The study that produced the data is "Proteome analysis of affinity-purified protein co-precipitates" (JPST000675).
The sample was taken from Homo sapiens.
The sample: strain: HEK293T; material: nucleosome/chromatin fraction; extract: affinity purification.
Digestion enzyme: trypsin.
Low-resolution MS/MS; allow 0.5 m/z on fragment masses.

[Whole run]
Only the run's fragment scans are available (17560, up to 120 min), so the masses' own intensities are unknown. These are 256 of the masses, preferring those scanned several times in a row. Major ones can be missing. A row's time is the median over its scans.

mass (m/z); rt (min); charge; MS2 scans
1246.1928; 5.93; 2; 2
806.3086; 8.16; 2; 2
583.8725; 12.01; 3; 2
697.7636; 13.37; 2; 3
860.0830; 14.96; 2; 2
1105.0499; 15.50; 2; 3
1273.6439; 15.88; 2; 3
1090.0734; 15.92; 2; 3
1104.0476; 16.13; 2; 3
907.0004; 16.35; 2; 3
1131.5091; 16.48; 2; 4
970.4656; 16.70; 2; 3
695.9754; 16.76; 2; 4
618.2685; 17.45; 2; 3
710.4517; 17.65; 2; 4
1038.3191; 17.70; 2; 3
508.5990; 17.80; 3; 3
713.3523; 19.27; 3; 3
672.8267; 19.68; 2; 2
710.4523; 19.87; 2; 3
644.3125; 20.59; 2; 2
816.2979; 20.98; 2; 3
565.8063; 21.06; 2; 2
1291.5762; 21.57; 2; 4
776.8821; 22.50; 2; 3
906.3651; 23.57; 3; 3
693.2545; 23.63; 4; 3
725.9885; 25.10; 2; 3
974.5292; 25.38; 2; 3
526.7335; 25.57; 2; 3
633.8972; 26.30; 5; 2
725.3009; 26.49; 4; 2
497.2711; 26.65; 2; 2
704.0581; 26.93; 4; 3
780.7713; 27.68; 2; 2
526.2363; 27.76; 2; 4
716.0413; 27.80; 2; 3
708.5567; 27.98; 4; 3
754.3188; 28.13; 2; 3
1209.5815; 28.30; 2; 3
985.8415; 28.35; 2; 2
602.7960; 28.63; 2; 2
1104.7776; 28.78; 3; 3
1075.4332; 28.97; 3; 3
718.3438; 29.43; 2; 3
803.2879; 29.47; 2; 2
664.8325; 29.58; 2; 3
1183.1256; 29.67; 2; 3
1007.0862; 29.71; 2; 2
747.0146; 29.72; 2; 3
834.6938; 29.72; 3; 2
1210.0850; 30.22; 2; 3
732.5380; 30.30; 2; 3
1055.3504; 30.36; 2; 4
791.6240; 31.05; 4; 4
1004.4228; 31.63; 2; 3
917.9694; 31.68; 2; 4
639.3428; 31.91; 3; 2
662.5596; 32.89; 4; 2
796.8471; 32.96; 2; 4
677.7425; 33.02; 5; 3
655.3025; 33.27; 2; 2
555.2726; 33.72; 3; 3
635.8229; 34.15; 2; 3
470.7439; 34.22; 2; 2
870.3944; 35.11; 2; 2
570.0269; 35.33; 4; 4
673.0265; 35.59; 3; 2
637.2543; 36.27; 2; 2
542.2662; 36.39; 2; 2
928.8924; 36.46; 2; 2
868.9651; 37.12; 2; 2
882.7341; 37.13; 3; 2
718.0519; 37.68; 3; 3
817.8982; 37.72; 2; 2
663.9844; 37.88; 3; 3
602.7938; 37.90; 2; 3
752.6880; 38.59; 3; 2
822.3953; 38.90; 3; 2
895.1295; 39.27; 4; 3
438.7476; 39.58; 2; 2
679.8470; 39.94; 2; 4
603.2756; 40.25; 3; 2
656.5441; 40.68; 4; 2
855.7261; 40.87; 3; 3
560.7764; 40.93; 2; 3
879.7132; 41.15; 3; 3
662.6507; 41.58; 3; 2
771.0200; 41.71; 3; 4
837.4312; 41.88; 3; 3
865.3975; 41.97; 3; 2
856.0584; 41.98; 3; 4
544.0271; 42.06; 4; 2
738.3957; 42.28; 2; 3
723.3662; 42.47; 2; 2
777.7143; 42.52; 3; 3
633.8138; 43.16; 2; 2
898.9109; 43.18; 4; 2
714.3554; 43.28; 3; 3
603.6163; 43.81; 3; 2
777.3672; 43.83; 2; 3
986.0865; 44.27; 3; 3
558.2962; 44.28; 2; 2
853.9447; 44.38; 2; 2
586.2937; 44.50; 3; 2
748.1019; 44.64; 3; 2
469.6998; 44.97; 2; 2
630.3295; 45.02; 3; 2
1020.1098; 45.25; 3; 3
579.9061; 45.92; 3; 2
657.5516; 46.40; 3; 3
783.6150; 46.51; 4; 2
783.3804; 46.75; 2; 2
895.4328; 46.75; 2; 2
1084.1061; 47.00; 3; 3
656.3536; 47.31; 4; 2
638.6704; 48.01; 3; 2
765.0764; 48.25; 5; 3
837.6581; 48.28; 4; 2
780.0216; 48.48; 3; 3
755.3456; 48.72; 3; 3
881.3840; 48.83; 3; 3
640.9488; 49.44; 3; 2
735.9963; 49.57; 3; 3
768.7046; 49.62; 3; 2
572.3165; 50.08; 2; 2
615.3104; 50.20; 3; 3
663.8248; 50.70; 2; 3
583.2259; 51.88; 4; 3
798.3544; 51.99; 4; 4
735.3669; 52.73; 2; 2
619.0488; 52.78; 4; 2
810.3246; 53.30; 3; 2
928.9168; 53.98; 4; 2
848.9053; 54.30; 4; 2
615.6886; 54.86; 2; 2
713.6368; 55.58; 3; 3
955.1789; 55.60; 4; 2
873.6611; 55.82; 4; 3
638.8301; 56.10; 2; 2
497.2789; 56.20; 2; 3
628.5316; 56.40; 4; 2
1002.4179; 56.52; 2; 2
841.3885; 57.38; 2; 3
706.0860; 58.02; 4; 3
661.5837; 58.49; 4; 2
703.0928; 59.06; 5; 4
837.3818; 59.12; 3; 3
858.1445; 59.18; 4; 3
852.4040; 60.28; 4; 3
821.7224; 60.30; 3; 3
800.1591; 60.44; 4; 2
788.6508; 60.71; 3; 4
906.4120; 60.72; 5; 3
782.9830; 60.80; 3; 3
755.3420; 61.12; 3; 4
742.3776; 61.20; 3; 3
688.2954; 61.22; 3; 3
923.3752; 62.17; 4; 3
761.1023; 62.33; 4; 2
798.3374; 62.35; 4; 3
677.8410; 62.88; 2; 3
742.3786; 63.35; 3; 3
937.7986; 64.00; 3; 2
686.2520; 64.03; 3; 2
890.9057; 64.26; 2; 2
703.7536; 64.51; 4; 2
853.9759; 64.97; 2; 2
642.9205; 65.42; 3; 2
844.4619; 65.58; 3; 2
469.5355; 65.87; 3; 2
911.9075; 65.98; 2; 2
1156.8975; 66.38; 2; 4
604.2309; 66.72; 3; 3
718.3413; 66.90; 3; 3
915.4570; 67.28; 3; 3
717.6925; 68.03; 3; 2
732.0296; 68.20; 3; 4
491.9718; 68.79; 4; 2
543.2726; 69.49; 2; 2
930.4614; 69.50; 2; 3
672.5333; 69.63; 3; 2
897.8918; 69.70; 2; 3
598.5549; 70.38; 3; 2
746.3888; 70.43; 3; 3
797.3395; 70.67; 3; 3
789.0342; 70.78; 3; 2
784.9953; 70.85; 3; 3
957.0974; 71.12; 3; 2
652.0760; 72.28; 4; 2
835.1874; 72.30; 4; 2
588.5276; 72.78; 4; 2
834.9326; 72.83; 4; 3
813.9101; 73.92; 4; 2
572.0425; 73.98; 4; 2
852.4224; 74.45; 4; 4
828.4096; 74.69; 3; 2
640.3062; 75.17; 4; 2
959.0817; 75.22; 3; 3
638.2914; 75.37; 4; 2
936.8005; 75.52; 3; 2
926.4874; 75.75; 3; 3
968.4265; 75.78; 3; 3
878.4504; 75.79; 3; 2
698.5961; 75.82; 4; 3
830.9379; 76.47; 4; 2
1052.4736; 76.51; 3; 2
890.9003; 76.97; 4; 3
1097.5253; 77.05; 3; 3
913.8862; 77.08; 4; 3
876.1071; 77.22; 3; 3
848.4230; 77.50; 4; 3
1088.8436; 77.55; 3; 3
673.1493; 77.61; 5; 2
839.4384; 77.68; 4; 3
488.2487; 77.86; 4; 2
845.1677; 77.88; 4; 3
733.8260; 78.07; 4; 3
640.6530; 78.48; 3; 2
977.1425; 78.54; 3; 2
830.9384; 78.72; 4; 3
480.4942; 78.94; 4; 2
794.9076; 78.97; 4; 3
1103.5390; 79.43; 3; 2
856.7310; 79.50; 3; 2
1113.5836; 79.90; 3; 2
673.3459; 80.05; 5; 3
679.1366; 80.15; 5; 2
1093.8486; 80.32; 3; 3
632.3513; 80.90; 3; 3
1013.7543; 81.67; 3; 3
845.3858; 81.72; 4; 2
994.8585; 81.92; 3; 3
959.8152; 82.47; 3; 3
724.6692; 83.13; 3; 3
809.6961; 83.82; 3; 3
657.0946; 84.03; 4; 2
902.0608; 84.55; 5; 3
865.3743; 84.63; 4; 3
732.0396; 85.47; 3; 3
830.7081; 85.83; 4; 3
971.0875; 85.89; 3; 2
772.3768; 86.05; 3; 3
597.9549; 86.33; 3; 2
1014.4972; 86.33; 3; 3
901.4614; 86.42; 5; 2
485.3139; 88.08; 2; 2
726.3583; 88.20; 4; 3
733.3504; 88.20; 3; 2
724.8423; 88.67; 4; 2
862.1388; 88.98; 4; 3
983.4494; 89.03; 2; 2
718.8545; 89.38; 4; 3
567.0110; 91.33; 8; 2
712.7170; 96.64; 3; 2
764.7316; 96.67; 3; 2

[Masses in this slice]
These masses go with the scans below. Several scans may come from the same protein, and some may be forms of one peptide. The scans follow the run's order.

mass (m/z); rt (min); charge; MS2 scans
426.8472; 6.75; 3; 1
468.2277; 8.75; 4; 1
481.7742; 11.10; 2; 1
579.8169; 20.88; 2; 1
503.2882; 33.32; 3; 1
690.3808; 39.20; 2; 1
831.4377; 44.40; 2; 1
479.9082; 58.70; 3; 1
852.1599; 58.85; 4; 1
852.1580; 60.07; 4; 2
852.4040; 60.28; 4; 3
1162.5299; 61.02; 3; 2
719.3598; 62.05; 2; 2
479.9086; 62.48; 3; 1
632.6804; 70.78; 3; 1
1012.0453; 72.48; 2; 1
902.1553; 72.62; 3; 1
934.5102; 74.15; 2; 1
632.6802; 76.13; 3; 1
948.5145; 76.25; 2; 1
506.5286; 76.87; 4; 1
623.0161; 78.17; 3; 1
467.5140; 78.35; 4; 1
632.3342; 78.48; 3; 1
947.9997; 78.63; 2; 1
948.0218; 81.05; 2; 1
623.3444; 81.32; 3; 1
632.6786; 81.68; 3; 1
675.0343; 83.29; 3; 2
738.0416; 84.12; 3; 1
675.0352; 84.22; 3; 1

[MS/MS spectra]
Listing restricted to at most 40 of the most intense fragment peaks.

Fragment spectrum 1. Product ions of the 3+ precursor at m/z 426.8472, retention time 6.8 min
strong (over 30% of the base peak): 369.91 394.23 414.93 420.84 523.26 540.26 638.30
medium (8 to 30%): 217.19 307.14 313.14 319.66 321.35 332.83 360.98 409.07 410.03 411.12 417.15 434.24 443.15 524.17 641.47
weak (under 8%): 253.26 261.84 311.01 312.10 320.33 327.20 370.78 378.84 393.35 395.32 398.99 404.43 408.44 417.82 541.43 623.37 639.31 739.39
Likeliest peptide: HVSSETDESC[Carbamidomethyl]K
Assignment confidence: 99%
Explained peaks:
m/z 307.14: y2
m/z 319.66: y5²⁺
m/z 321.35: b6²⁺
m/z 369.91: b7-H2O²⁺ or y6²⁺
m/z 378.84: b7²⁺
m/z 394.23: y3
m/z 395.32: y3 isotope
m/z 411.12: b4
m/z 420.84: precursor-H2O³⁺
m/z 434.24: b8-H2O²⁺
m/z 443.15: b8²⁺
m/z 523.26: y4
m/z 524.17: y4 isotope
m/z 540.26: b5
m/z 541.43: b5 isotope
m/z 623.37: b6-H2O
m/z 638.30: y5
m/z 639.31: y5 isotope
m/z 641.47: b6
m/z 739.39: y6

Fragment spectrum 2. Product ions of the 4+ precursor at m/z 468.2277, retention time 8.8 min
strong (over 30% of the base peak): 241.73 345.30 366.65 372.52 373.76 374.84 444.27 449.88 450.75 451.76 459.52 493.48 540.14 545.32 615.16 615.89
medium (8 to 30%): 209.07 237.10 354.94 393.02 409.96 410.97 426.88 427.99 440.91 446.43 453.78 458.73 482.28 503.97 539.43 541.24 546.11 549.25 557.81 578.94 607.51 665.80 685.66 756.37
Likeliest peptide: HVSSETDESC[Carbamidomethyl]KKHLGR
Assignment confidence: 99%
Explained peaks:
m/z 209.07: a2
m/z 237.10: b2
m/z 241.73: y4²⁺
m/z 345.30: y3
m/z 372.52: y9³⁺
m/z 444.27: y11³⁺
m/z 449.88: y7²⁺
m/z 482.28: y4
m/z 493.48: y8²⁺
m/z 540.14: b5
m/z 541.24: b5 isotope
m/z 545.32: y14³⁺
m/z 557.81: y9²⁺ or b10-H2O²⁺
m/z 615.16: y10²⁺
m/z 665.80: y11²⁺
m/z 756.37: b7

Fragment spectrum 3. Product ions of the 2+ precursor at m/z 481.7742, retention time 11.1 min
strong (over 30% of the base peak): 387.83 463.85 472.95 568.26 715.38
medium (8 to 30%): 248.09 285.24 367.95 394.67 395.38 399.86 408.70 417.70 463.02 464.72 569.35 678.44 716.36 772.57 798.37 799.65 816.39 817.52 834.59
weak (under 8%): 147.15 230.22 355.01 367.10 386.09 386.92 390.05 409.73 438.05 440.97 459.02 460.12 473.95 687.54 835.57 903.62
Likeliest peptide: RKGPEFTK
Assignment confidence: 95%
Explained peaks:
m/z 147.15: y1
m/z 230.22: y2-H2O
m/z 248.09: y2
m/z 285.24: b2
m/z 395.38: y3
m/z 408.70: b7²⁺
m/z 472.95: precursor-H2O²⁺
m/z 568.26: b5
m/z 569.35: b5 isotope
m/z 678.44: y6
m/z 715.38: b6
m/z 716.36: b6 isotope
m/z 798.37: b7-H2O
m/z 816.39: b7

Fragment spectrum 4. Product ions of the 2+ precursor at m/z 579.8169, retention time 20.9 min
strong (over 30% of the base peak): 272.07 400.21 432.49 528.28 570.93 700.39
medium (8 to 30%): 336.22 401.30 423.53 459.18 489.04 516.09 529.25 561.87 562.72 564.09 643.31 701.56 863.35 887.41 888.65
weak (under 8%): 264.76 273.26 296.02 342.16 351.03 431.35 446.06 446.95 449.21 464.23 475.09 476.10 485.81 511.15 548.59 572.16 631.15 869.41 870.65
Likeliest peptide: [Gln->pyro-Glu]-QALYGDKKPR
Assignment confidence: 99%
Explained peaks:
m/z 272.07: y2
m/z 296.02: b3
m/z 400.21: y3
m/z 401.30: y3 isotope
m/z 432.49: y7²⁺
m/z 459.18: b4
m/z 489.04: y8²⁺
m/z 516.09: b5
m/z 528.28: y4
m/z 529.25: y4 isotope
m/z 570.93: precursor-H2O²⁺
m/z 631.15: b6
m/z 643.31: y5
m/z 700.39: y6
m/z 701.56: y6 isotope
m/z 863.35: y7
m/z 869.41: b8-H2O
m/z 887.41: b8

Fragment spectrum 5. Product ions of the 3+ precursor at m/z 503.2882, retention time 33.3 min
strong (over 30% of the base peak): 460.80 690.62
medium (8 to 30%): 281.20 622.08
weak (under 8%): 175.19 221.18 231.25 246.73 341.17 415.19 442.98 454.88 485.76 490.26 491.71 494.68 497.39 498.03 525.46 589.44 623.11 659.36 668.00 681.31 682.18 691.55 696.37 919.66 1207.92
Likeliest peptide: KHSRPIVTVWER
Assignment confidence: 90%
Explained peaks:
m/z 175.19: y1
m/z 415.19: y10³⁺
m/z 490.26: y3
m/z 497.39: precursor-H2O³⁺
m/z 622.08: y10²⁺
m/z 690.62: y11²⁺ or y5
m/z 919.66: b8

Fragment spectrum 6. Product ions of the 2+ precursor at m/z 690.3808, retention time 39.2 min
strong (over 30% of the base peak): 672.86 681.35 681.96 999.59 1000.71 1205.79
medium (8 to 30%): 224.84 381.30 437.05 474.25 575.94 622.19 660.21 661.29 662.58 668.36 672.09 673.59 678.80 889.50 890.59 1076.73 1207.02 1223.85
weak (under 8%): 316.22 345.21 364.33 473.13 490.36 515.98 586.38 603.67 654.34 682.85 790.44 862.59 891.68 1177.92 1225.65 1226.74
Likeliest peptide: HSRPIVTVWER
Assignment confidence: 99%
Explained peaks:
m/z 364.33: b3-NH3
m/z 381.30: b3
m/z 490.36: y3
m/z 603.67: b10²⁺
m/z 622.19: y10²⁺
m/z 662.58: a6
m/z 673.59: b6-NH3 or y5-NH3
m/z 681.35: precursor-H2O²⁺
m/z 862.59: a8
m/z 890.59: b8
m/z 891.68: b8 isotope
m/z 999.59: y8
m/z 1000.71: y8 isotope
m/z 1076.73: b9
m/z 1205.79: b10
m/z 1225.65: y10-NH3
m/z 1226.74: y10-NH3 isotope

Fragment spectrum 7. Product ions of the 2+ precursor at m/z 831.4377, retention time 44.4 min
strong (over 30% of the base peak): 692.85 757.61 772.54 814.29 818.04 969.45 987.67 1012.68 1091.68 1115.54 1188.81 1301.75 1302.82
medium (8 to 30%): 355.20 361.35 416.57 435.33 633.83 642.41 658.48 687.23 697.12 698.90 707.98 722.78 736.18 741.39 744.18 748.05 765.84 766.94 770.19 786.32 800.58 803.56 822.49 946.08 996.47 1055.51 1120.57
Likeliest peptide: KLSELSNSQQSVQTL
Assignment confidence: 99%
Explained peaks:
m/z 361.35: y3
m/z 658.48: b6
m/z 772.54: b7
m/z 803.56: y7
m/z 822.49: precursor-H2O²⁺
m/z 987.67: b9
m/z 1091.68: y10
m/z 1115.54: b10
m/z 1301.75: b12
m/z 1302.82: b12 isotope

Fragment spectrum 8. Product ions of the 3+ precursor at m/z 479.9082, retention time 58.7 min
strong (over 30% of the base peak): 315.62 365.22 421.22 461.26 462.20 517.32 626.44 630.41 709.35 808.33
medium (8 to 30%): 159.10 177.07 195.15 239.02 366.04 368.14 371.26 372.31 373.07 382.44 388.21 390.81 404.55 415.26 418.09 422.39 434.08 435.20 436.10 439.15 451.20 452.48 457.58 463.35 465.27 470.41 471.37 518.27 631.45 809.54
Likeliest peptide: SVYEN[Deamidated]DVLEQLK
Assignment confidence: 90%
Explained peaks:
m/z 159.10: a2
m/z 315.62: y5²⁺
m/z 365.22: y6²⁺
m/z 371.26: y3-NH3
m/z 388.21: y3
m/z 404.55: b7²⁺
m/z 451.20: a4
m/z 461.26: b8²⁺ or b4-H2O
m/z 517.32: y4
m/z 518.27: y4 isotope
m/z 626.44: y10²⁺
m/z 630.41: y5
m/z 631.45: y5 isotope
m/z 709.35: b6
m/z 808.33: b7

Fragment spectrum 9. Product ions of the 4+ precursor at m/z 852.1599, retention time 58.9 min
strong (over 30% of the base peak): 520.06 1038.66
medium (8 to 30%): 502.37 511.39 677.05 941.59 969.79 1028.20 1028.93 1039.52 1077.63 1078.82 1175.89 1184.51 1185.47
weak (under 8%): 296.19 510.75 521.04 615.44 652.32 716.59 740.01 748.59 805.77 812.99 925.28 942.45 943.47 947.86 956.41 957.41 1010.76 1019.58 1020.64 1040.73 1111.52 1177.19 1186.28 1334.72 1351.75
Likeliest peptide: TYEQIKVDENENC[Carbamidomethyl]SSLGSPSEPPQTLDLVR
Assignment confidence: 90%
Explained peaks:
m/z 502.37: y4
m/z 520.06: y9²⁺
m/z 615.44: y5
m/z 716.59: y6
m/z 748.59: y14²⁺
m/z 941.59: y8
m/z 942.45: y8 isotope
m/z 1028.20: b18²⁺
m/z 1028.93: y19²⁺
m/z 1038.66: y9
m/z 1039.52: y9 isotope
m/z 1184.51: b21²⁺
m/z 1334.72: y12-NH3
m/z 1351.75: y12

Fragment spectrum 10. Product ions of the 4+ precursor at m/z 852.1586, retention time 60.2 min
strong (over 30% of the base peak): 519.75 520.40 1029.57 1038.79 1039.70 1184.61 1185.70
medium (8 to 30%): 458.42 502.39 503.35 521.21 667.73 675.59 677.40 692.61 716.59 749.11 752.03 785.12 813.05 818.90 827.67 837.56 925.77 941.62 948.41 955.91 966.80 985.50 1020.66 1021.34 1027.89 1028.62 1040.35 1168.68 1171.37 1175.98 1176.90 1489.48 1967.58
The same precursor as scan 9. Shared peaks include that scan's b18²⁺, b21²⁺, y4, y6, y8, y9 and y9²⁺.
Likeliest peptide: TYEQIKVDENENC[Carbamidomethyl]SSLGSPSEPPQTLDLVR
Assignment confidence: 90%
Explained peaks:
m/z 502.39: y4
m/z 519.75: y9²⁺
m/z 675.59: b11²⁺
m/z 716.59: y6
m/z 827.67: y7-NH3
m/z 941.62: y8
m/z 955.91: b16²⁺
m/z 1027.89: b18²⁺
m/z 1038.79: y9
m/z 1175.98: b21-H2O²⁺ or b21-NH3²⁺
m/z 1184.61: b21²⁺

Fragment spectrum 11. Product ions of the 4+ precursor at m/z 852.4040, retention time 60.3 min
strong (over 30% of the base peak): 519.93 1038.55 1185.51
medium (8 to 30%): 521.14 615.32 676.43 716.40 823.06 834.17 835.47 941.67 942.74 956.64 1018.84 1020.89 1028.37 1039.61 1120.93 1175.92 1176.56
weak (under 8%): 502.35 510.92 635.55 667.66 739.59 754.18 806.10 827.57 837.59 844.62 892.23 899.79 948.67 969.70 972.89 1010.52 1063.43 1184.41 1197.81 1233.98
Likeliest peptide: TYEQIKVDEN[Deamidated]ENC[Carbamidomethyl]SSLGSPSEPPQTLDLVR
Assignment confidence: 30%
Runners-up: TYEQIKVDENEN[Deamidated]C[Carbamidomethyl]SSLGSPSEPPQTLDLVR (30%); TYEQ[Deamidated]IKVDENENC[Carbamidomethyl]SSLGSPSEPPQTLDLVR (15%); something unlisted (25%)
Localization is not certain.
Explained peaks (best match):
m/z 502.35: y4
m/z 519.93: y9²⁺
m/z 615.32: y5
m/z 716.40: y6
m/z 892.23: y17²⁺
m/z 899.79: b15²⁺
m/z 941.67: y8
m/z 956.64: b16²⁺
m/z 1028.37: b18²⁺
m/z 1038.55: y9
m/z 1039.61: y9 isotope
m/z 1120.93: b20²⁺
m/z 1175.92: b21-H2O²⁺

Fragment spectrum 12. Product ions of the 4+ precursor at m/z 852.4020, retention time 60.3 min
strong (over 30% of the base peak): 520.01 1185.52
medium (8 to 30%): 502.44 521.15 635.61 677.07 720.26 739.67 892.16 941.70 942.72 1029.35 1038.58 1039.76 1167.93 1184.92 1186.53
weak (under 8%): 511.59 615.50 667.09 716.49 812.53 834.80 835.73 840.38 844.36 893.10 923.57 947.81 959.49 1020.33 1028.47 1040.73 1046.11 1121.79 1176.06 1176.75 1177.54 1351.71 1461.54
Likeliest peptide: TYEQIKVDENEN[Deamidated]C[Carbamidomethyl]SSLGSPSEPPQTLDLVR
Assignment confidence: 40%
Runners-up: TYEQIKVDEN[Deamidated]ENC[Carbamidomethyl]SSLGSPSEPPQTLDLVR (30%); TYEQ[Deamidated]IKVDENENC[Carbamidomethyl]SSLGSPSEPPQTLDLVR (10%); something unlisted (20%)
Localization is not certain.
Explained peaks (best match):
m/z 502.44: y4
m/z 520.01: y9²⁺
m/z 615.50: y5
m/z 635.61: b5
m/z 716.49: y6
m/z 720.26: y13²⁺
m/z 892.16: y17²⁺
m/z 923.57: y8-H2O
m/z 941.70: y8
m/z 959.49: b8-H2O
m/z 1028.47: b18²⁺
m/z 1038.58: y9
m/z 1167.93: y10
m/z 1184.92: b21²⁺
m/z 1351.71: y12

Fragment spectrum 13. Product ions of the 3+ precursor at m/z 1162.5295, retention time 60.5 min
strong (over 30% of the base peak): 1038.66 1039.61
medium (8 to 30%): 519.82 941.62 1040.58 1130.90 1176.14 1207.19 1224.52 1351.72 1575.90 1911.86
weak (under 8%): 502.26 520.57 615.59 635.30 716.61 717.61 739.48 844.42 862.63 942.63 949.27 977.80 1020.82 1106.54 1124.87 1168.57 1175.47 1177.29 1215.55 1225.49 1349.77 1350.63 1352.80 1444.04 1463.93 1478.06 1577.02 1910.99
Compared with scan 9, the neutral mass is about 79.96 Da heavier. Shared peaks include that scan's y4, y5, y6, y8, y9, y9²⁺ and y12.
Likeliest peptide: TYEQIKVDENENC[Carbamidomethyl]SSLGS[Phospho]PSEPPQTLDLVR
Assignment confidence: 85%
Runners-up: something unlisted (15%)
Explained peaks:
m/z 502.26: y4
m/z 519.82: y9²⁺
m/z 615.59: y5
m/z 635.30: b5
m/z 716.61: y6
m/z 717.61: y6 isotope
m/z 739.48: y14-H3PO4²⁺
m/z 862.63: b7
m/z 941.62: y8
m/z 942.63: y8 isotope
m/z 977.80: b8
m/z 1038.66: y9
m/z 1039.61: y9 isotope
m/z 1106.54: b9
m/z 1124.87: y20-H2O²⁺
m/z 1175.47: b21-H3PO4²⁺
m/z 1215.55: b21-H2O²⁺
m/z 1224.52: b22-H3PO4²⁺ or b21²⁺
m/z 1349.77: b11
m/z 1350.63: b11 isotope
m/z 1351.72: y12
m/z 1352.80: y12 isotope
m/z 1444.04: b26-H3PO4²⁺
m/z 1463.93: b12
m/z 1478.06: y14-H3PO4
m/z 1575.90: y14
m/z 1577.02: y14 isotope
m/z 1910.99: b16

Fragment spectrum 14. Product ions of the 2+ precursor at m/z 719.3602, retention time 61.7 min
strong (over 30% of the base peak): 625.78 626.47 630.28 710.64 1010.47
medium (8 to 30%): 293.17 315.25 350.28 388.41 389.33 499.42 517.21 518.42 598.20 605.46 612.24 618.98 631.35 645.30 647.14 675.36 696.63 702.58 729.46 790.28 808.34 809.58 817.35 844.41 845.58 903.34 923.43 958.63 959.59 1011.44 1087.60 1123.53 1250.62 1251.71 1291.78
Likeliest peptide: SVYEN[Deamidated]DVLEQLK
Assignment confidence: 35%
Runners-up: SVYENDVLEQLK with an M+1 precursor (10%); something unlisted (55%)
Explained peaks (best match):
m/z 350.28: b3
m/z 388.41: y3
m/z 499.42: y4-H2O
m/z 517.21: y4
m/z 626.47: y10²⁺
m/z 630.28: y5
m/z 710.64: precursor-H2O²⁺
m/z 729.46: y6
m/z 790.28: b7-H2O
m/z 808.34: b7
m/z 844.41: y7
m/z 1251.71: y10
m/z 1291.78: b11

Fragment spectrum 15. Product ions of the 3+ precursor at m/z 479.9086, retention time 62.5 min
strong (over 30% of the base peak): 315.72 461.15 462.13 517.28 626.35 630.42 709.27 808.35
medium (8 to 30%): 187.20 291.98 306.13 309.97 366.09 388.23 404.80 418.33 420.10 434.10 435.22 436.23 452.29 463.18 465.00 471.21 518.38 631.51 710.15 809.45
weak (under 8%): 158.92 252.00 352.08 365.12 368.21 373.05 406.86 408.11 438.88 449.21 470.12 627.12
The same precursor as scan 8, but 4 min later. The peaks in common include scan 8's b7, b7²⁺, y3, y4, y5, y5²⁺, y6²⁺ and y10²⁺.
Likeliest peptide: SVYEN[Deamidated]DVLEQLK
Assignment confidence: 80%
Runners-up: something unlisted (20%)
Explained peaks:
m/z 187.20: b2
m/z 315.72: y5²⁺
m/z 365.12: y6²⁺
m/z 388.23: y3
m/z 404.80: b7²⁺
m/z 452.29: b8-H2O²⁺
m/z 461.15: b8²⁺
m/z 471.21: y8-H2O²⁺
m/z 517.28: y4
m/z 518.38: y4 isotope
m/z 626.35: y10²⁺
m/z 630.42: y5
m/z 631.51: y5 isotope
m/z 709.27: b6
m/z 710.15: b6 isotope
m/z 808.35: b7
m/z 809.45: b7 isotope

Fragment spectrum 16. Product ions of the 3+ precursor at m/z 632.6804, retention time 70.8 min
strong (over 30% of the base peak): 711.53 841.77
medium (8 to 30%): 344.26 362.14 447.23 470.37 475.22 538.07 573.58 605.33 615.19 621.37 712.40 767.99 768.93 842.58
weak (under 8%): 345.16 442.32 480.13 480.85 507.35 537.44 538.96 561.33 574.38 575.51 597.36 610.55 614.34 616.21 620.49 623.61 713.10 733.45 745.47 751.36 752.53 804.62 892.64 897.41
Likeliest peptide: LTFLYLAN[Deamidated]DVIQNSKR
Assignment confidence: 70%
Runners-up: LTFLYLANDVIQN[Deamidated]SKR (10%); LTFLYLANDVIQ[Deamidated]NSKR (5%); something unlisted (15%)
Localization is not certain.
Explained peaks (best match):
m/z 344.26: b3-H2O
m/z 362.14: b3
m/z 447.23: a4
m/z 475.22: b4
m/z 480.13: y8²⁺
m/z 538.07: y9²⁺
m/z 573.58: y10²⁺
m/z 614.34: y5-H2O
m/z 615.19: y5-NH3
m/z 616.21: y5-NH3 isotope
m/z 711.53: y12²⁺
m/z 733.45: b6-H2O
m/z 745.47: y6
m/z 751.36: b6
m/z 767.99: y13²⁺
m/z 841.77: y14²⁺

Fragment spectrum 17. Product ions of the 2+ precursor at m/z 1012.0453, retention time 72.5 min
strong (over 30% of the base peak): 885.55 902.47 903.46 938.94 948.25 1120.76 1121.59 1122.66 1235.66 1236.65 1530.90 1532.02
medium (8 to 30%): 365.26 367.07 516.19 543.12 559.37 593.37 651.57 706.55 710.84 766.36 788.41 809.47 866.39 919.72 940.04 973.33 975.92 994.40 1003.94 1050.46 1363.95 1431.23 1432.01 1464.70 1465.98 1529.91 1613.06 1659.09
Likeliest peptide: KGPEFTKDFAPVIVEAFK
Assignment confidence: 99%
Explained peaks:
m/z 365.26: y3
m/z 559.37: b5
m/z 593.37: y5
m/z 706.55: y6
m/z 788.41: b7
m/z 885.55: b8-H2O or y8-NH3
m/z 902.47: y8
m/z 919.72: y16²⁺
m/z 938.94: b17²⁺ or y17-H2O²⁺
m/z 948.25: y17²⁺
m/z 973.33: y9
m/z 1003.94: precursor-NH3²⁺
m/z 1050.46: b9
m/z 1120.76: y10
m/z 1121.59: b10
m/z 1122.66: b10 isotope
m/z 1235.66: y11
m/z 1363.95: y12
m/z 1464.70: y13
m/z 1529.91: b14
m/z 1659.09: b15

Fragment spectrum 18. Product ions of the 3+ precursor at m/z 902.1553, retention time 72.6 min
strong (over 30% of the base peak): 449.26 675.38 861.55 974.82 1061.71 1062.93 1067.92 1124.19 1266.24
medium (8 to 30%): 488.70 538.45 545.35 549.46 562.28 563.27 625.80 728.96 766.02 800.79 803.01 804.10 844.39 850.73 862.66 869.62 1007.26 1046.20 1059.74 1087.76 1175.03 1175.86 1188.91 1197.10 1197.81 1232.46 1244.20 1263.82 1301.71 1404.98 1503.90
Likeliest peptide: KLSELSNSQQSVQTLSLWLIHHR
Assignment confidence: 99%
Explained peaks:
m/z 449.26: y3
m/z 545.35: y4-NH3
m/z 562.28: y4
m/z 675.38: y5
m/z 766.02: b14²⁺
m/z 844.39: b22³⁺ or y6-NH3
m/z 850.73: y14-H2O²⁺
m/z 861.55: y6
m/z 862.66: y6 isotope
m/z 974.82: y7
m/z 1061.71: y8
m/z 1067.92: y18²⁺
m/z 1124.19: y19²⁺
m/z 1188.91: y20²⁺
m/z 1197.10: b21²⁺
m/z 1232.46: y21²⁺
m/z 1301.71: b12

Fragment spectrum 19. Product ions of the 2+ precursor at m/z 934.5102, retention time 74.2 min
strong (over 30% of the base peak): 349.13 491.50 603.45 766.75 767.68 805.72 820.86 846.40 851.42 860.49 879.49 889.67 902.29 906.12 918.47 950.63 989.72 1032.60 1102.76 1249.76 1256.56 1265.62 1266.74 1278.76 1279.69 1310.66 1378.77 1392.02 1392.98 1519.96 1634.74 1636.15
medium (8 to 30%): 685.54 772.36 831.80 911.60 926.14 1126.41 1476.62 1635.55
Likeliest peptide: KLTFLYLANDVIQN[Deamidated]SK
Assignment confidence: 80%
Runners-up: KLTFLYLANDVIQ[Deamidated]NSK (10%); KLTFLYLAN[Deamidated]DVIQNSK (5%)
Localization is not certain.
Explained peaks (best match):
m/z 349.13: y3
m/z 603.45: b5
m/z 766.75: b6
m/z 767.68: b6 isotope
m/z 879.49: b7
m/z 918.47: y8
m/z 950.63: b8
m/z 989.72: y9
m/z 1102.76: y10
m/z 1265.62: y11
m/z 1266.74: y11 isotope
m/z 1278.76: b11
m/z 1279.69: b11 isotope
m/z 1378.77: y12
m/z 1392.02: b12
m/z 1519.96: b13
m/z 1634.74: b14
m/z 1635.55: b14 isotope

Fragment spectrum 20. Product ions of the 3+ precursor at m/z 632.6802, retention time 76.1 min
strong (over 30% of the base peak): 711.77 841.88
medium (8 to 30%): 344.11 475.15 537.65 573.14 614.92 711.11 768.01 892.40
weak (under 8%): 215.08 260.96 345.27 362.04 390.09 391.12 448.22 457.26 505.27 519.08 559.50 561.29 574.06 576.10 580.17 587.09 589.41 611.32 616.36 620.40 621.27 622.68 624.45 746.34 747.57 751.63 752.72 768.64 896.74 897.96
Likeliest peptide: LTFLYLANDVIQN[Deamidated]SKR
Assignment confidence: 90%
Runners-up: LTFLYLANDVIQ[Deamidated]NSKR (5%)
Localization is not certain.
Explained peaks (best match):
m/z 215.08: b2
m/z 344.11: b3-H2O
m/z 362.04: b3
m/z 390.09: y3
m/z 457.26: b4-H2O
m/z 475.15: b4
m/z 505.27: y4
m/z 537.65: y9²⁺
m/z 573.14: y10²⁺
m/z 711.77: y12²⁺
m/z 746.34: y6
m/z 768.01: y13²⁺
m/z 841.88: y14²⁺
m/z 892.40: y15²⁺

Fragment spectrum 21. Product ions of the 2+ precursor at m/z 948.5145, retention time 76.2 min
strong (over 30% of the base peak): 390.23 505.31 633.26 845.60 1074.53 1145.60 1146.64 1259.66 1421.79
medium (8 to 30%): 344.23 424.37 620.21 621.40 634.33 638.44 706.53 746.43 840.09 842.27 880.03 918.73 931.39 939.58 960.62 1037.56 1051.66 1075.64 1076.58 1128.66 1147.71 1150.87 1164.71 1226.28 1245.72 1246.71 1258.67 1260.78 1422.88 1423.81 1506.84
The same neutral mass as scan 20, at another charge and at about the same time. Recurring here: scan 20's y3, y4 and y6.
Likeliest peptide: LTFLYLANDVIQN[Deamidated]SKR
Assignment confidence: 95%
Explained peaks:
m/z 344.23: b3-H2O
m/z 390.23: y3
m/z 505.31: y4
m/z 633.26: y5
m/z 634.33: y5 isotope
m/z 638.44: b5
m/z 746.43: y6
m/z 845.60: y7
m/z 939.58: precursor-H2O²⁺
m/z 960.62: y8
m/z 1051.66: b9
m/z 1074.53: y9
m/z 1075.64: y9 isotope
m/z 1128.66: y10-NH3
m/z 1145.60: y10
m/z 1146.64: y10 isotope
m/z 1245.72: b11-H2O
m/z 1246.71: b11-NH3
m/z 1258.67: y11
m/z 1421.79: y12
m/z 1422.88: y12 isotope
m/z 1506.84: b13

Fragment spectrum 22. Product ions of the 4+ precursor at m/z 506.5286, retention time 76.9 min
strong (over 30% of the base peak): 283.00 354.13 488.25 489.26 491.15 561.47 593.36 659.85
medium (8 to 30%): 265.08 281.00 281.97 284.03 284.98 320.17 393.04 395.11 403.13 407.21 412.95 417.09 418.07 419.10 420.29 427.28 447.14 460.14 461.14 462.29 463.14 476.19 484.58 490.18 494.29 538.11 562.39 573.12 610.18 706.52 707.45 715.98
Likeliest peptide: KGPEFTKDFAPVIVEAFK
Assignment confidence: 99%
Explained peaks:
m/z 283.00: b3
m/z 489.26: y13³⁺
m/z 494.29: y4
m/z 593.36: y5
m/z 706.52: y6
m/z 707.45: y6 isotope
m/z 715.98: b13²⁺

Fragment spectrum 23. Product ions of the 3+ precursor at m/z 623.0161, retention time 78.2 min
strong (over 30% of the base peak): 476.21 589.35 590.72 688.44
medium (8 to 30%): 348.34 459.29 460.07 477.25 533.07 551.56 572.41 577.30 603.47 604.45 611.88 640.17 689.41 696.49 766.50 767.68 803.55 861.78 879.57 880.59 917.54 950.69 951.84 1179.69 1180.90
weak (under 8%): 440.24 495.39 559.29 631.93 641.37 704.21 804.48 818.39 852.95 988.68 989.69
Likeliest peptide: KLTFLYLANDVIQNSK
Assignment confidence: 99%
Explained peaks:
m/z 348.34: y3
m/z 440.24: b7²⁺
m/z 459.29: y8²⁺ or y4-NH3
m/z 476.21: y4
m/z 477.25: y4 isotope
m/z 533.07: b9²⁺
m/z 551.56: y10²⁺
m/z 572.41: y5-NH3
m/z 589.35: y5
m/z 590.72: b10²⁺
m/z 603.47: b5
m/z 640.17: b11²⁺
m/z 688.44: y6
m/z 696.49: b12²⁺
m/z 766.50: b6
m/z 767.68: b6 isotope
m/z 803.55: y7
m/z 879.57: b7
m/z 880.59: b7 isotope
m/z 917.54: y8
m/z 950.69: b8
m/z 951.84: b8 isotope
m/z 988.68: y9
m/z 1179.69: b10

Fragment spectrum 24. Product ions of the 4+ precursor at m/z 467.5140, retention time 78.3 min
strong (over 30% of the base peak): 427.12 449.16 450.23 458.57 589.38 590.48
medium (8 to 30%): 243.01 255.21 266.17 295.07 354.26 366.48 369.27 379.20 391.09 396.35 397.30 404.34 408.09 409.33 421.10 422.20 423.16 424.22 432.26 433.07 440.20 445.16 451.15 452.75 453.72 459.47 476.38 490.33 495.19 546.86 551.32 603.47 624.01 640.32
Same neutral mass as scan 23, at another charge and at about the same time. The peaks in common include that scan's b5, b10²⁺, y4, y5 and y10²⁺.
Likeliest peptide: KLTFLYLANDVIQNSK
Assignment confidence: 99%
Explained peaks:
m/z 476.38: y4
m/z 490.33: b4
m/z 551.32: y10²⁺
m/z 589.38: y5
m/z 590.48: b10²⁺
m/z 603.47: b5

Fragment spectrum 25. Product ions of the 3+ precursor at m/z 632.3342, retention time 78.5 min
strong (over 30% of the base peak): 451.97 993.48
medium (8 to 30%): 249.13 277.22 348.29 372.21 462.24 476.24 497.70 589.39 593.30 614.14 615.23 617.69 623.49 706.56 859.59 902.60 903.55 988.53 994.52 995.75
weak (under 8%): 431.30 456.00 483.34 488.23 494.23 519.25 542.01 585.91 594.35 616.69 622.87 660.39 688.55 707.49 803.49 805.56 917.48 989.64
Relative to scan 17, this peptide measures about 128.10 Da lighter. Shared peaks include that scan's y5, y6 and y8. Moved by the same mass: that scan's b5 to 431.30 (b4 here), b7 to 660.39 (b6 here), b10 to 993.48 (b9 here).
Likeliest peptide: GPEFTKDFAPVIVEAFK
Assignment confidence: 90%
Explained peaks:
m/z 277.22: y2-NH3
m/z 348.29: y3-NH3
m/z 431.30: b4
m/z 451.97: y8²⁺
m/z 476.24: y4-H2O
m/z 488.23: b9-H2O²⁺
m/z 494.23: y4
m/z 497.70: b9²⁺
m/z 593.30: y5
m/z 594.35: y5 isotope
m/z 660.39: b6
m/z 688.55: y6-H2O
m/z 706.56: y6
m/z 707.49: y6 isotope
m/z 805.56: y7
m/z 902.60: y8
m/z 903.55: y8 isotope
m/z 993.48: b9
m/z 994.52: b9 isotope

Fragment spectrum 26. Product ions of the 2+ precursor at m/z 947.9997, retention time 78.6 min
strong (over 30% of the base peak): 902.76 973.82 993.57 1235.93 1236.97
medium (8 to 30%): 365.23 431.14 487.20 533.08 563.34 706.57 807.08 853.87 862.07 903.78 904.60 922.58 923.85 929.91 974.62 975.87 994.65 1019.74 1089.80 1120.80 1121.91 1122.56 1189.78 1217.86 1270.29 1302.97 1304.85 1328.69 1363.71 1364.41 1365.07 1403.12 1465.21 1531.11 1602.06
The same neutral mass as scan 25, in a different charge state and at about the same time. The peaks in common include scan 25's b4, b9, y6 and y8.
Likeliest peptide: GPEFTKDFAPVIVEAFK
Assignment confidence: 99%
Explained peaks:
m/z 365.23: y3
m/z 431.14: b4
m/z 706.57: y6
m/z 902.76: y8
m/z 903.78: y8 isotope
m/z 922.58: b8
m/z 973.82: y9
m/z 993.57: b9
m/z 994.65: b9 isotope
m/z 1120.80: y10
m/z 1121.91: y10 isotope
m/z 1189.78: b11
m/z 1217.86: y11-H2O
m/z 1235.93: y11
m/z 1236.97: y11 isotope
m/z 1302.97: b12
m/z 1363.71: y12
m/z 1465.21: y13
m/z 1531.11: b14
m/z 1602.06: b15

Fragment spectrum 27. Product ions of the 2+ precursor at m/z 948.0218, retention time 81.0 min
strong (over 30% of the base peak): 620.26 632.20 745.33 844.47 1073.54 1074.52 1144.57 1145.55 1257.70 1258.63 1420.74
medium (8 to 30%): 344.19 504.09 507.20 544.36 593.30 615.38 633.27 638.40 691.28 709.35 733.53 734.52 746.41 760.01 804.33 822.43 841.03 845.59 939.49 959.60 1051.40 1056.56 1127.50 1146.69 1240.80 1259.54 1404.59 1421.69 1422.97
Likeliest peptide: LTFLYLANDVIQNSKR
Assignment confidence: 99%
Explained peaks:
m/z 344.19: b3-H2O
m/z 615.38: y5-NH3
m/z 620.26: b5-H2O
m/z 632.20: y5
m/z 633.27: y5 isotope
m/z 638.40: b5
m/z 733.53: b6-H2O
m/z 734.52: b6-H2O isotope
m/z 745.33: y6
m/z 746.41: y6 isotope
m/z 804.33: b7-H2O
m/z 822.43: b7
m/z 841.03: y14²⁺
m/z 844.47: y7
m/z 845.59: y7 isotope
m/z 959.60: y8
m/z 1051.40: b9
m/z 1056.56: y9-NH3
m/z 1073.54: y9
m/z 1074.52: y9 isotope
m/z 1127.50: y10-NH3
m/z 1144.57: y10
m/z 1145.55: y10 isotope
m/z 1257.70: y11
m/z 1258.63: y11 isotope
m/z 1420.74: y12
m/z 1421.69: y12 isotope

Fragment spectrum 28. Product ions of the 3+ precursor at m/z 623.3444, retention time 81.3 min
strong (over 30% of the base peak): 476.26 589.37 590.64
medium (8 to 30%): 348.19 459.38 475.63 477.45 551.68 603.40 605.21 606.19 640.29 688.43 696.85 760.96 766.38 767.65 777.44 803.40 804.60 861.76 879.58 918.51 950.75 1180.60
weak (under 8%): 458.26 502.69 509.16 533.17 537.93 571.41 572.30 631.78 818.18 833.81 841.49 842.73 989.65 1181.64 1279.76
Against scan 24, the neutral mass is about 0.98 Da heavier. Recurring here: scan 24's b5, b10²⁺, y4, y5 and y10²⁺.
Likeliest peptide: KLTFLYLAN[Deamidated]DVIQNSK
Assignment confidence: 98%
Explained peaks:
m/z 348.19: y3
m/z 458.26: y4-H2O
m/z 475.63: b8²⁺
m/z 476.26: y4
m/z 477.45: y4 isotope
m/z 533.17: b9²⁺
m/z 551.68: y10²⁺
m/z 571.41: y5-H2O
m/z 572.30: y5-NH3
m/z 589.37: y5
m/z 590.64: b10²⁺
m/z 603.40: b5
m/z 640.29: b11²⁺
m/z 688.43: y6
m/z 696.85: b12²⁺
m/z 760.96: b13²⁺
m/z 766.38: b6
m/z 803.40: y7
m/z 818.18: b14²⁺
m/z 861.76: b15²⁺ or y15-H2O²⁺
m/z 879.58: b7
m/z 918.51: y8
m/z 989.65: y9
m/z 1180.60: b10
m/z 1181.64: b10 isotope
m/z 1279.76: b11

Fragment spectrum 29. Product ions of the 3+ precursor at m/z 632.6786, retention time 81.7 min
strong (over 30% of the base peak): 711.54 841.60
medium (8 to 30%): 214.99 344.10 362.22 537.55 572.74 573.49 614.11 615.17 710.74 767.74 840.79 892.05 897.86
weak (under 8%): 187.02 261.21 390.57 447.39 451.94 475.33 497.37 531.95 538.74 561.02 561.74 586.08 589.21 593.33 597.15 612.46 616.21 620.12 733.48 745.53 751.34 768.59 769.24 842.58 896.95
The same precursor as scan 20, but 6 min later. A modification may sit on another residue here, which would move the fragments between the two sites. The peaks in common include that scan's b3, b4, y9²⁺, y10²⁺, y12²⁺, y13²⁺, y14²⁺ and y15²⁺.
Likeliest peptide: LTFLYLAN[Deamidated]DVIQNSKR
Assignment confidence: 50%
Runners-up: LTFLYLANDVIQN[Deamidated]SKR (25%); LTFLYLANDVIQ[Deamidated]NSKR (15%)
Localization is not certain.
Explained peaks (best match):
m/z 214.99: b2
m/z 344.10: b3-H2O
m/z 362.22: b3
m/z 475.33: b4
m/z 537.55: y9²⁺
m/z 573.49: y10²⁺
m/z 711.54: y12²⁺
m/z 733.48: b6-H2O
m/z 745.53: y6
m/z 751.34: b6
m/z 767.74: y13²⁺
m/z 841.60: y14²⁺
m/z 892.05: y15²⁺

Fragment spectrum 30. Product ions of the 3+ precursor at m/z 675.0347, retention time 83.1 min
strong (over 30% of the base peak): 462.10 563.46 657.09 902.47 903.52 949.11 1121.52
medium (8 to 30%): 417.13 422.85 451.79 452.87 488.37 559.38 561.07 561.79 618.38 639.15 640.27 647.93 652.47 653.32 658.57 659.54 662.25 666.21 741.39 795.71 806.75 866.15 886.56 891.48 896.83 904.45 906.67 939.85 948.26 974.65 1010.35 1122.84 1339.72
Same neutral mass as scan 17, in a different charge state, but 11 min later. Recurring here: scan 17's b5, b10, y8 and y17²⁺.
Likeliest peptide: KGPEFTKDFAPVIVEAFK
Assignment confidence: 90%
Explained peaks:
m/z 451.79: y8²⁺
m/z 559.38: b5
m/z 561.07: y10²⁺
m/z 618.38: y11²⁺
m/z 659.54: b12²⁺
m/z 806.75: y14²⁺
m/z 902.47: y8
m/z 948.26: y17²⁺
m/z 1121.52: b10

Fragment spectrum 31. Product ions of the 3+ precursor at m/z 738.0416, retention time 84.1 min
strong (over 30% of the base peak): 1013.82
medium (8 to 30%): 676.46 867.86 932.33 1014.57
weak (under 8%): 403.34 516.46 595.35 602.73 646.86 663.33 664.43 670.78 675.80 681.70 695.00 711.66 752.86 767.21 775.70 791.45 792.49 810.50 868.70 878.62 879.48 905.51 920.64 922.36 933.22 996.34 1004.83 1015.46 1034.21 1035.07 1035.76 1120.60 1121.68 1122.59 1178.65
Likeliest peptide: SVYENDVLEQLKQALYGDK
Assignment confidence: 99%
Explained peaks:
m/z 646.86: y11²⁺
m/z 676.46: y17³⁺
m/z 867.86: y15²⁺
m/z 920.64: b8
m/z 932.33: y16²⁺
m/z 1013.82: y17²⁺
m/z 1035.76: y9

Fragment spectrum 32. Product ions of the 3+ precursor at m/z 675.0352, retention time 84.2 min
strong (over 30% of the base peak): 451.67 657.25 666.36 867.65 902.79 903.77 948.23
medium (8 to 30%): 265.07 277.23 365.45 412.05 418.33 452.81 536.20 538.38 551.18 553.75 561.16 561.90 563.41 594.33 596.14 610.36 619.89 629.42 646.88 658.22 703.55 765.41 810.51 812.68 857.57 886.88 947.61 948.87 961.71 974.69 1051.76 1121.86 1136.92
The same precursor as scan 30. The peaks in common include scan 30's b10, y8, y10²⁺ and y17²⁺.
Likeliest peptide: KGPEFTKDFAPVIVEAFK
Assignment confidence: 90%
Explained peaks:
m/z 365.45: y3
m/z 538.38: y14³⁺
m/z 561.16: y10²⁺
m/z 902.79: y8
m/z 903.77: b8
m/z 948.23: y17²⁺
m/z 1121.86: b10

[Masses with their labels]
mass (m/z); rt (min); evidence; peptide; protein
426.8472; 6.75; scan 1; HVSSETDESC[Carbamidomethyl]K; RPRD1A
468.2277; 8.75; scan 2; HVSSETDESC[Carbamidomethyl]KKHLGR; RPRD1A
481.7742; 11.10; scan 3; RKGPEFTK; RPRD1A
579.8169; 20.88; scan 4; [Gln->pyro-Glu]-QALYGDKKPR; RPRD1A
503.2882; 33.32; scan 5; KHSRPIVTVWER; RPRD1A
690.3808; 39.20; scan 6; HSRPIVTVWER; RPRD1A
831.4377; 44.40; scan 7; KLSELSNSQQSVQTL; RPRD1A (or a close relative)
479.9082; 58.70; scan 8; SVYEN[Deamidated]DVLEQLK; RPRD1A
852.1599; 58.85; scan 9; TYEQIKVDENENC[Carbamidomethyl]SSLGSPSEPPQTLDLVR; RPRD1A
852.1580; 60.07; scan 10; TYEQIKVDENENC[Carbamidomethyl]SSLGSPSEPPQTLDLVR; RPRD1A
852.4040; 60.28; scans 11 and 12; TYEQIKVDENEN[Deamidated]C[Carbamidomethyl]SSLGSPSEPPQTLDLVR (only a guess); RPRD1A, if the peptide is right
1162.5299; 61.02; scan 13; TYEQIKVDENENC[Carbamidomethyl]SSLGS[Phospho]PSEPPQTLDLVR; RPRD1A
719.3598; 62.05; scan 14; SVYEN[Deamidated]DVLEQLK (only a guess); RPRD1A, if the peptide is right
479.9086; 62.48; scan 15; SVYEN[Deamidated]DVLEQLK (uncertain); RPRD1A, if the peptide is right
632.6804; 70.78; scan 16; LTFLYLAN[Deamidated]DVIQNSKR (site uncertain); RPRD1A (or a close relative)
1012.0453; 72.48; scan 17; KGPEFTKDFAPVIVEAFK; RPRD1A
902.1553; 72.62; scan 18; KLSELSNSQQSVQTLSLWLIHHR; RPRD1A (or a close relative)
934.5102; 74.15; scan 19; KLTFLYLANDVIQN[Deamidated]SK (site uncertain); RPRD1A (or a close relative)
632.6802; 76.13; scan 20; LTFLYLANDVIQN[Deamidated]SKR (site uncertain); RPRD1A (or a close relative)
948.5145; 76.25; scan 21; LTFLYLANDVIQN[Deamidated]SKR; RPRD1A (or a close relative)
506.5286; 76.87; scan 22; KGPEFTKDFAPVIVEAFK; RPRD1A
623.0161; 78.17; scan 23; KLTFLYLANDVIQNSK; RPRD1A (or a close relative)
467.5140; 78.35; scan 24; KLTFLYLANDVIQNSK; RPRD1A (or a close relative)
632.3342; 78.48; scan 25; GPEFTKDFAPVIVEAFK; RPRD1A
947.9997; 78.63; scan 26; GPEFTKDFAPVIVEAFK; RPRD1A
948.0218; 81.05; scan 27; LTFLYLANDVIQNSKR; RPRD1A (or a close relative)
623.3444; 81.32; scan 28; KLTFLYLAN[Deamidated]DVIQNSK; RPRD1A (or a close relative)
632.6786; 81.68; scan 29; LTFLYLAN[Deamidated]DVIQNSKR (site uncertain); RPRD1A (or a close relative)
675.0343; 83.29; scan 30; KGPEFTKDFAPVIVEAFK; RPRD1A
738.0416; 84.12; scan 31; SVYENDVLEQLKQALYGDK; RPRD1A
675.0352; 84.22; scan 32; KGPEFTKDFAPVIVEAFK; RPRD1A

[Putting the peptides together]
- Scans 1, 2, 3, 4, 5, 6, 7, 8, 9, 10, 13, 16, 17, 18, 19, 20, 21, 22, 23, 24, 25, 26, 27, 28, 29, 30, 31 and 32: 15 peptides of Regulation of nuclear pre-mRNA domain-containing protein 1A (RPRD1A, Q96P16). These scans cover residues 12-46, 56-106, 115-136 and 139-168 of its 312 residues. 4 of the peptides could also come from a close relative. Scans 11, 12, 14 and 15 may belong here too.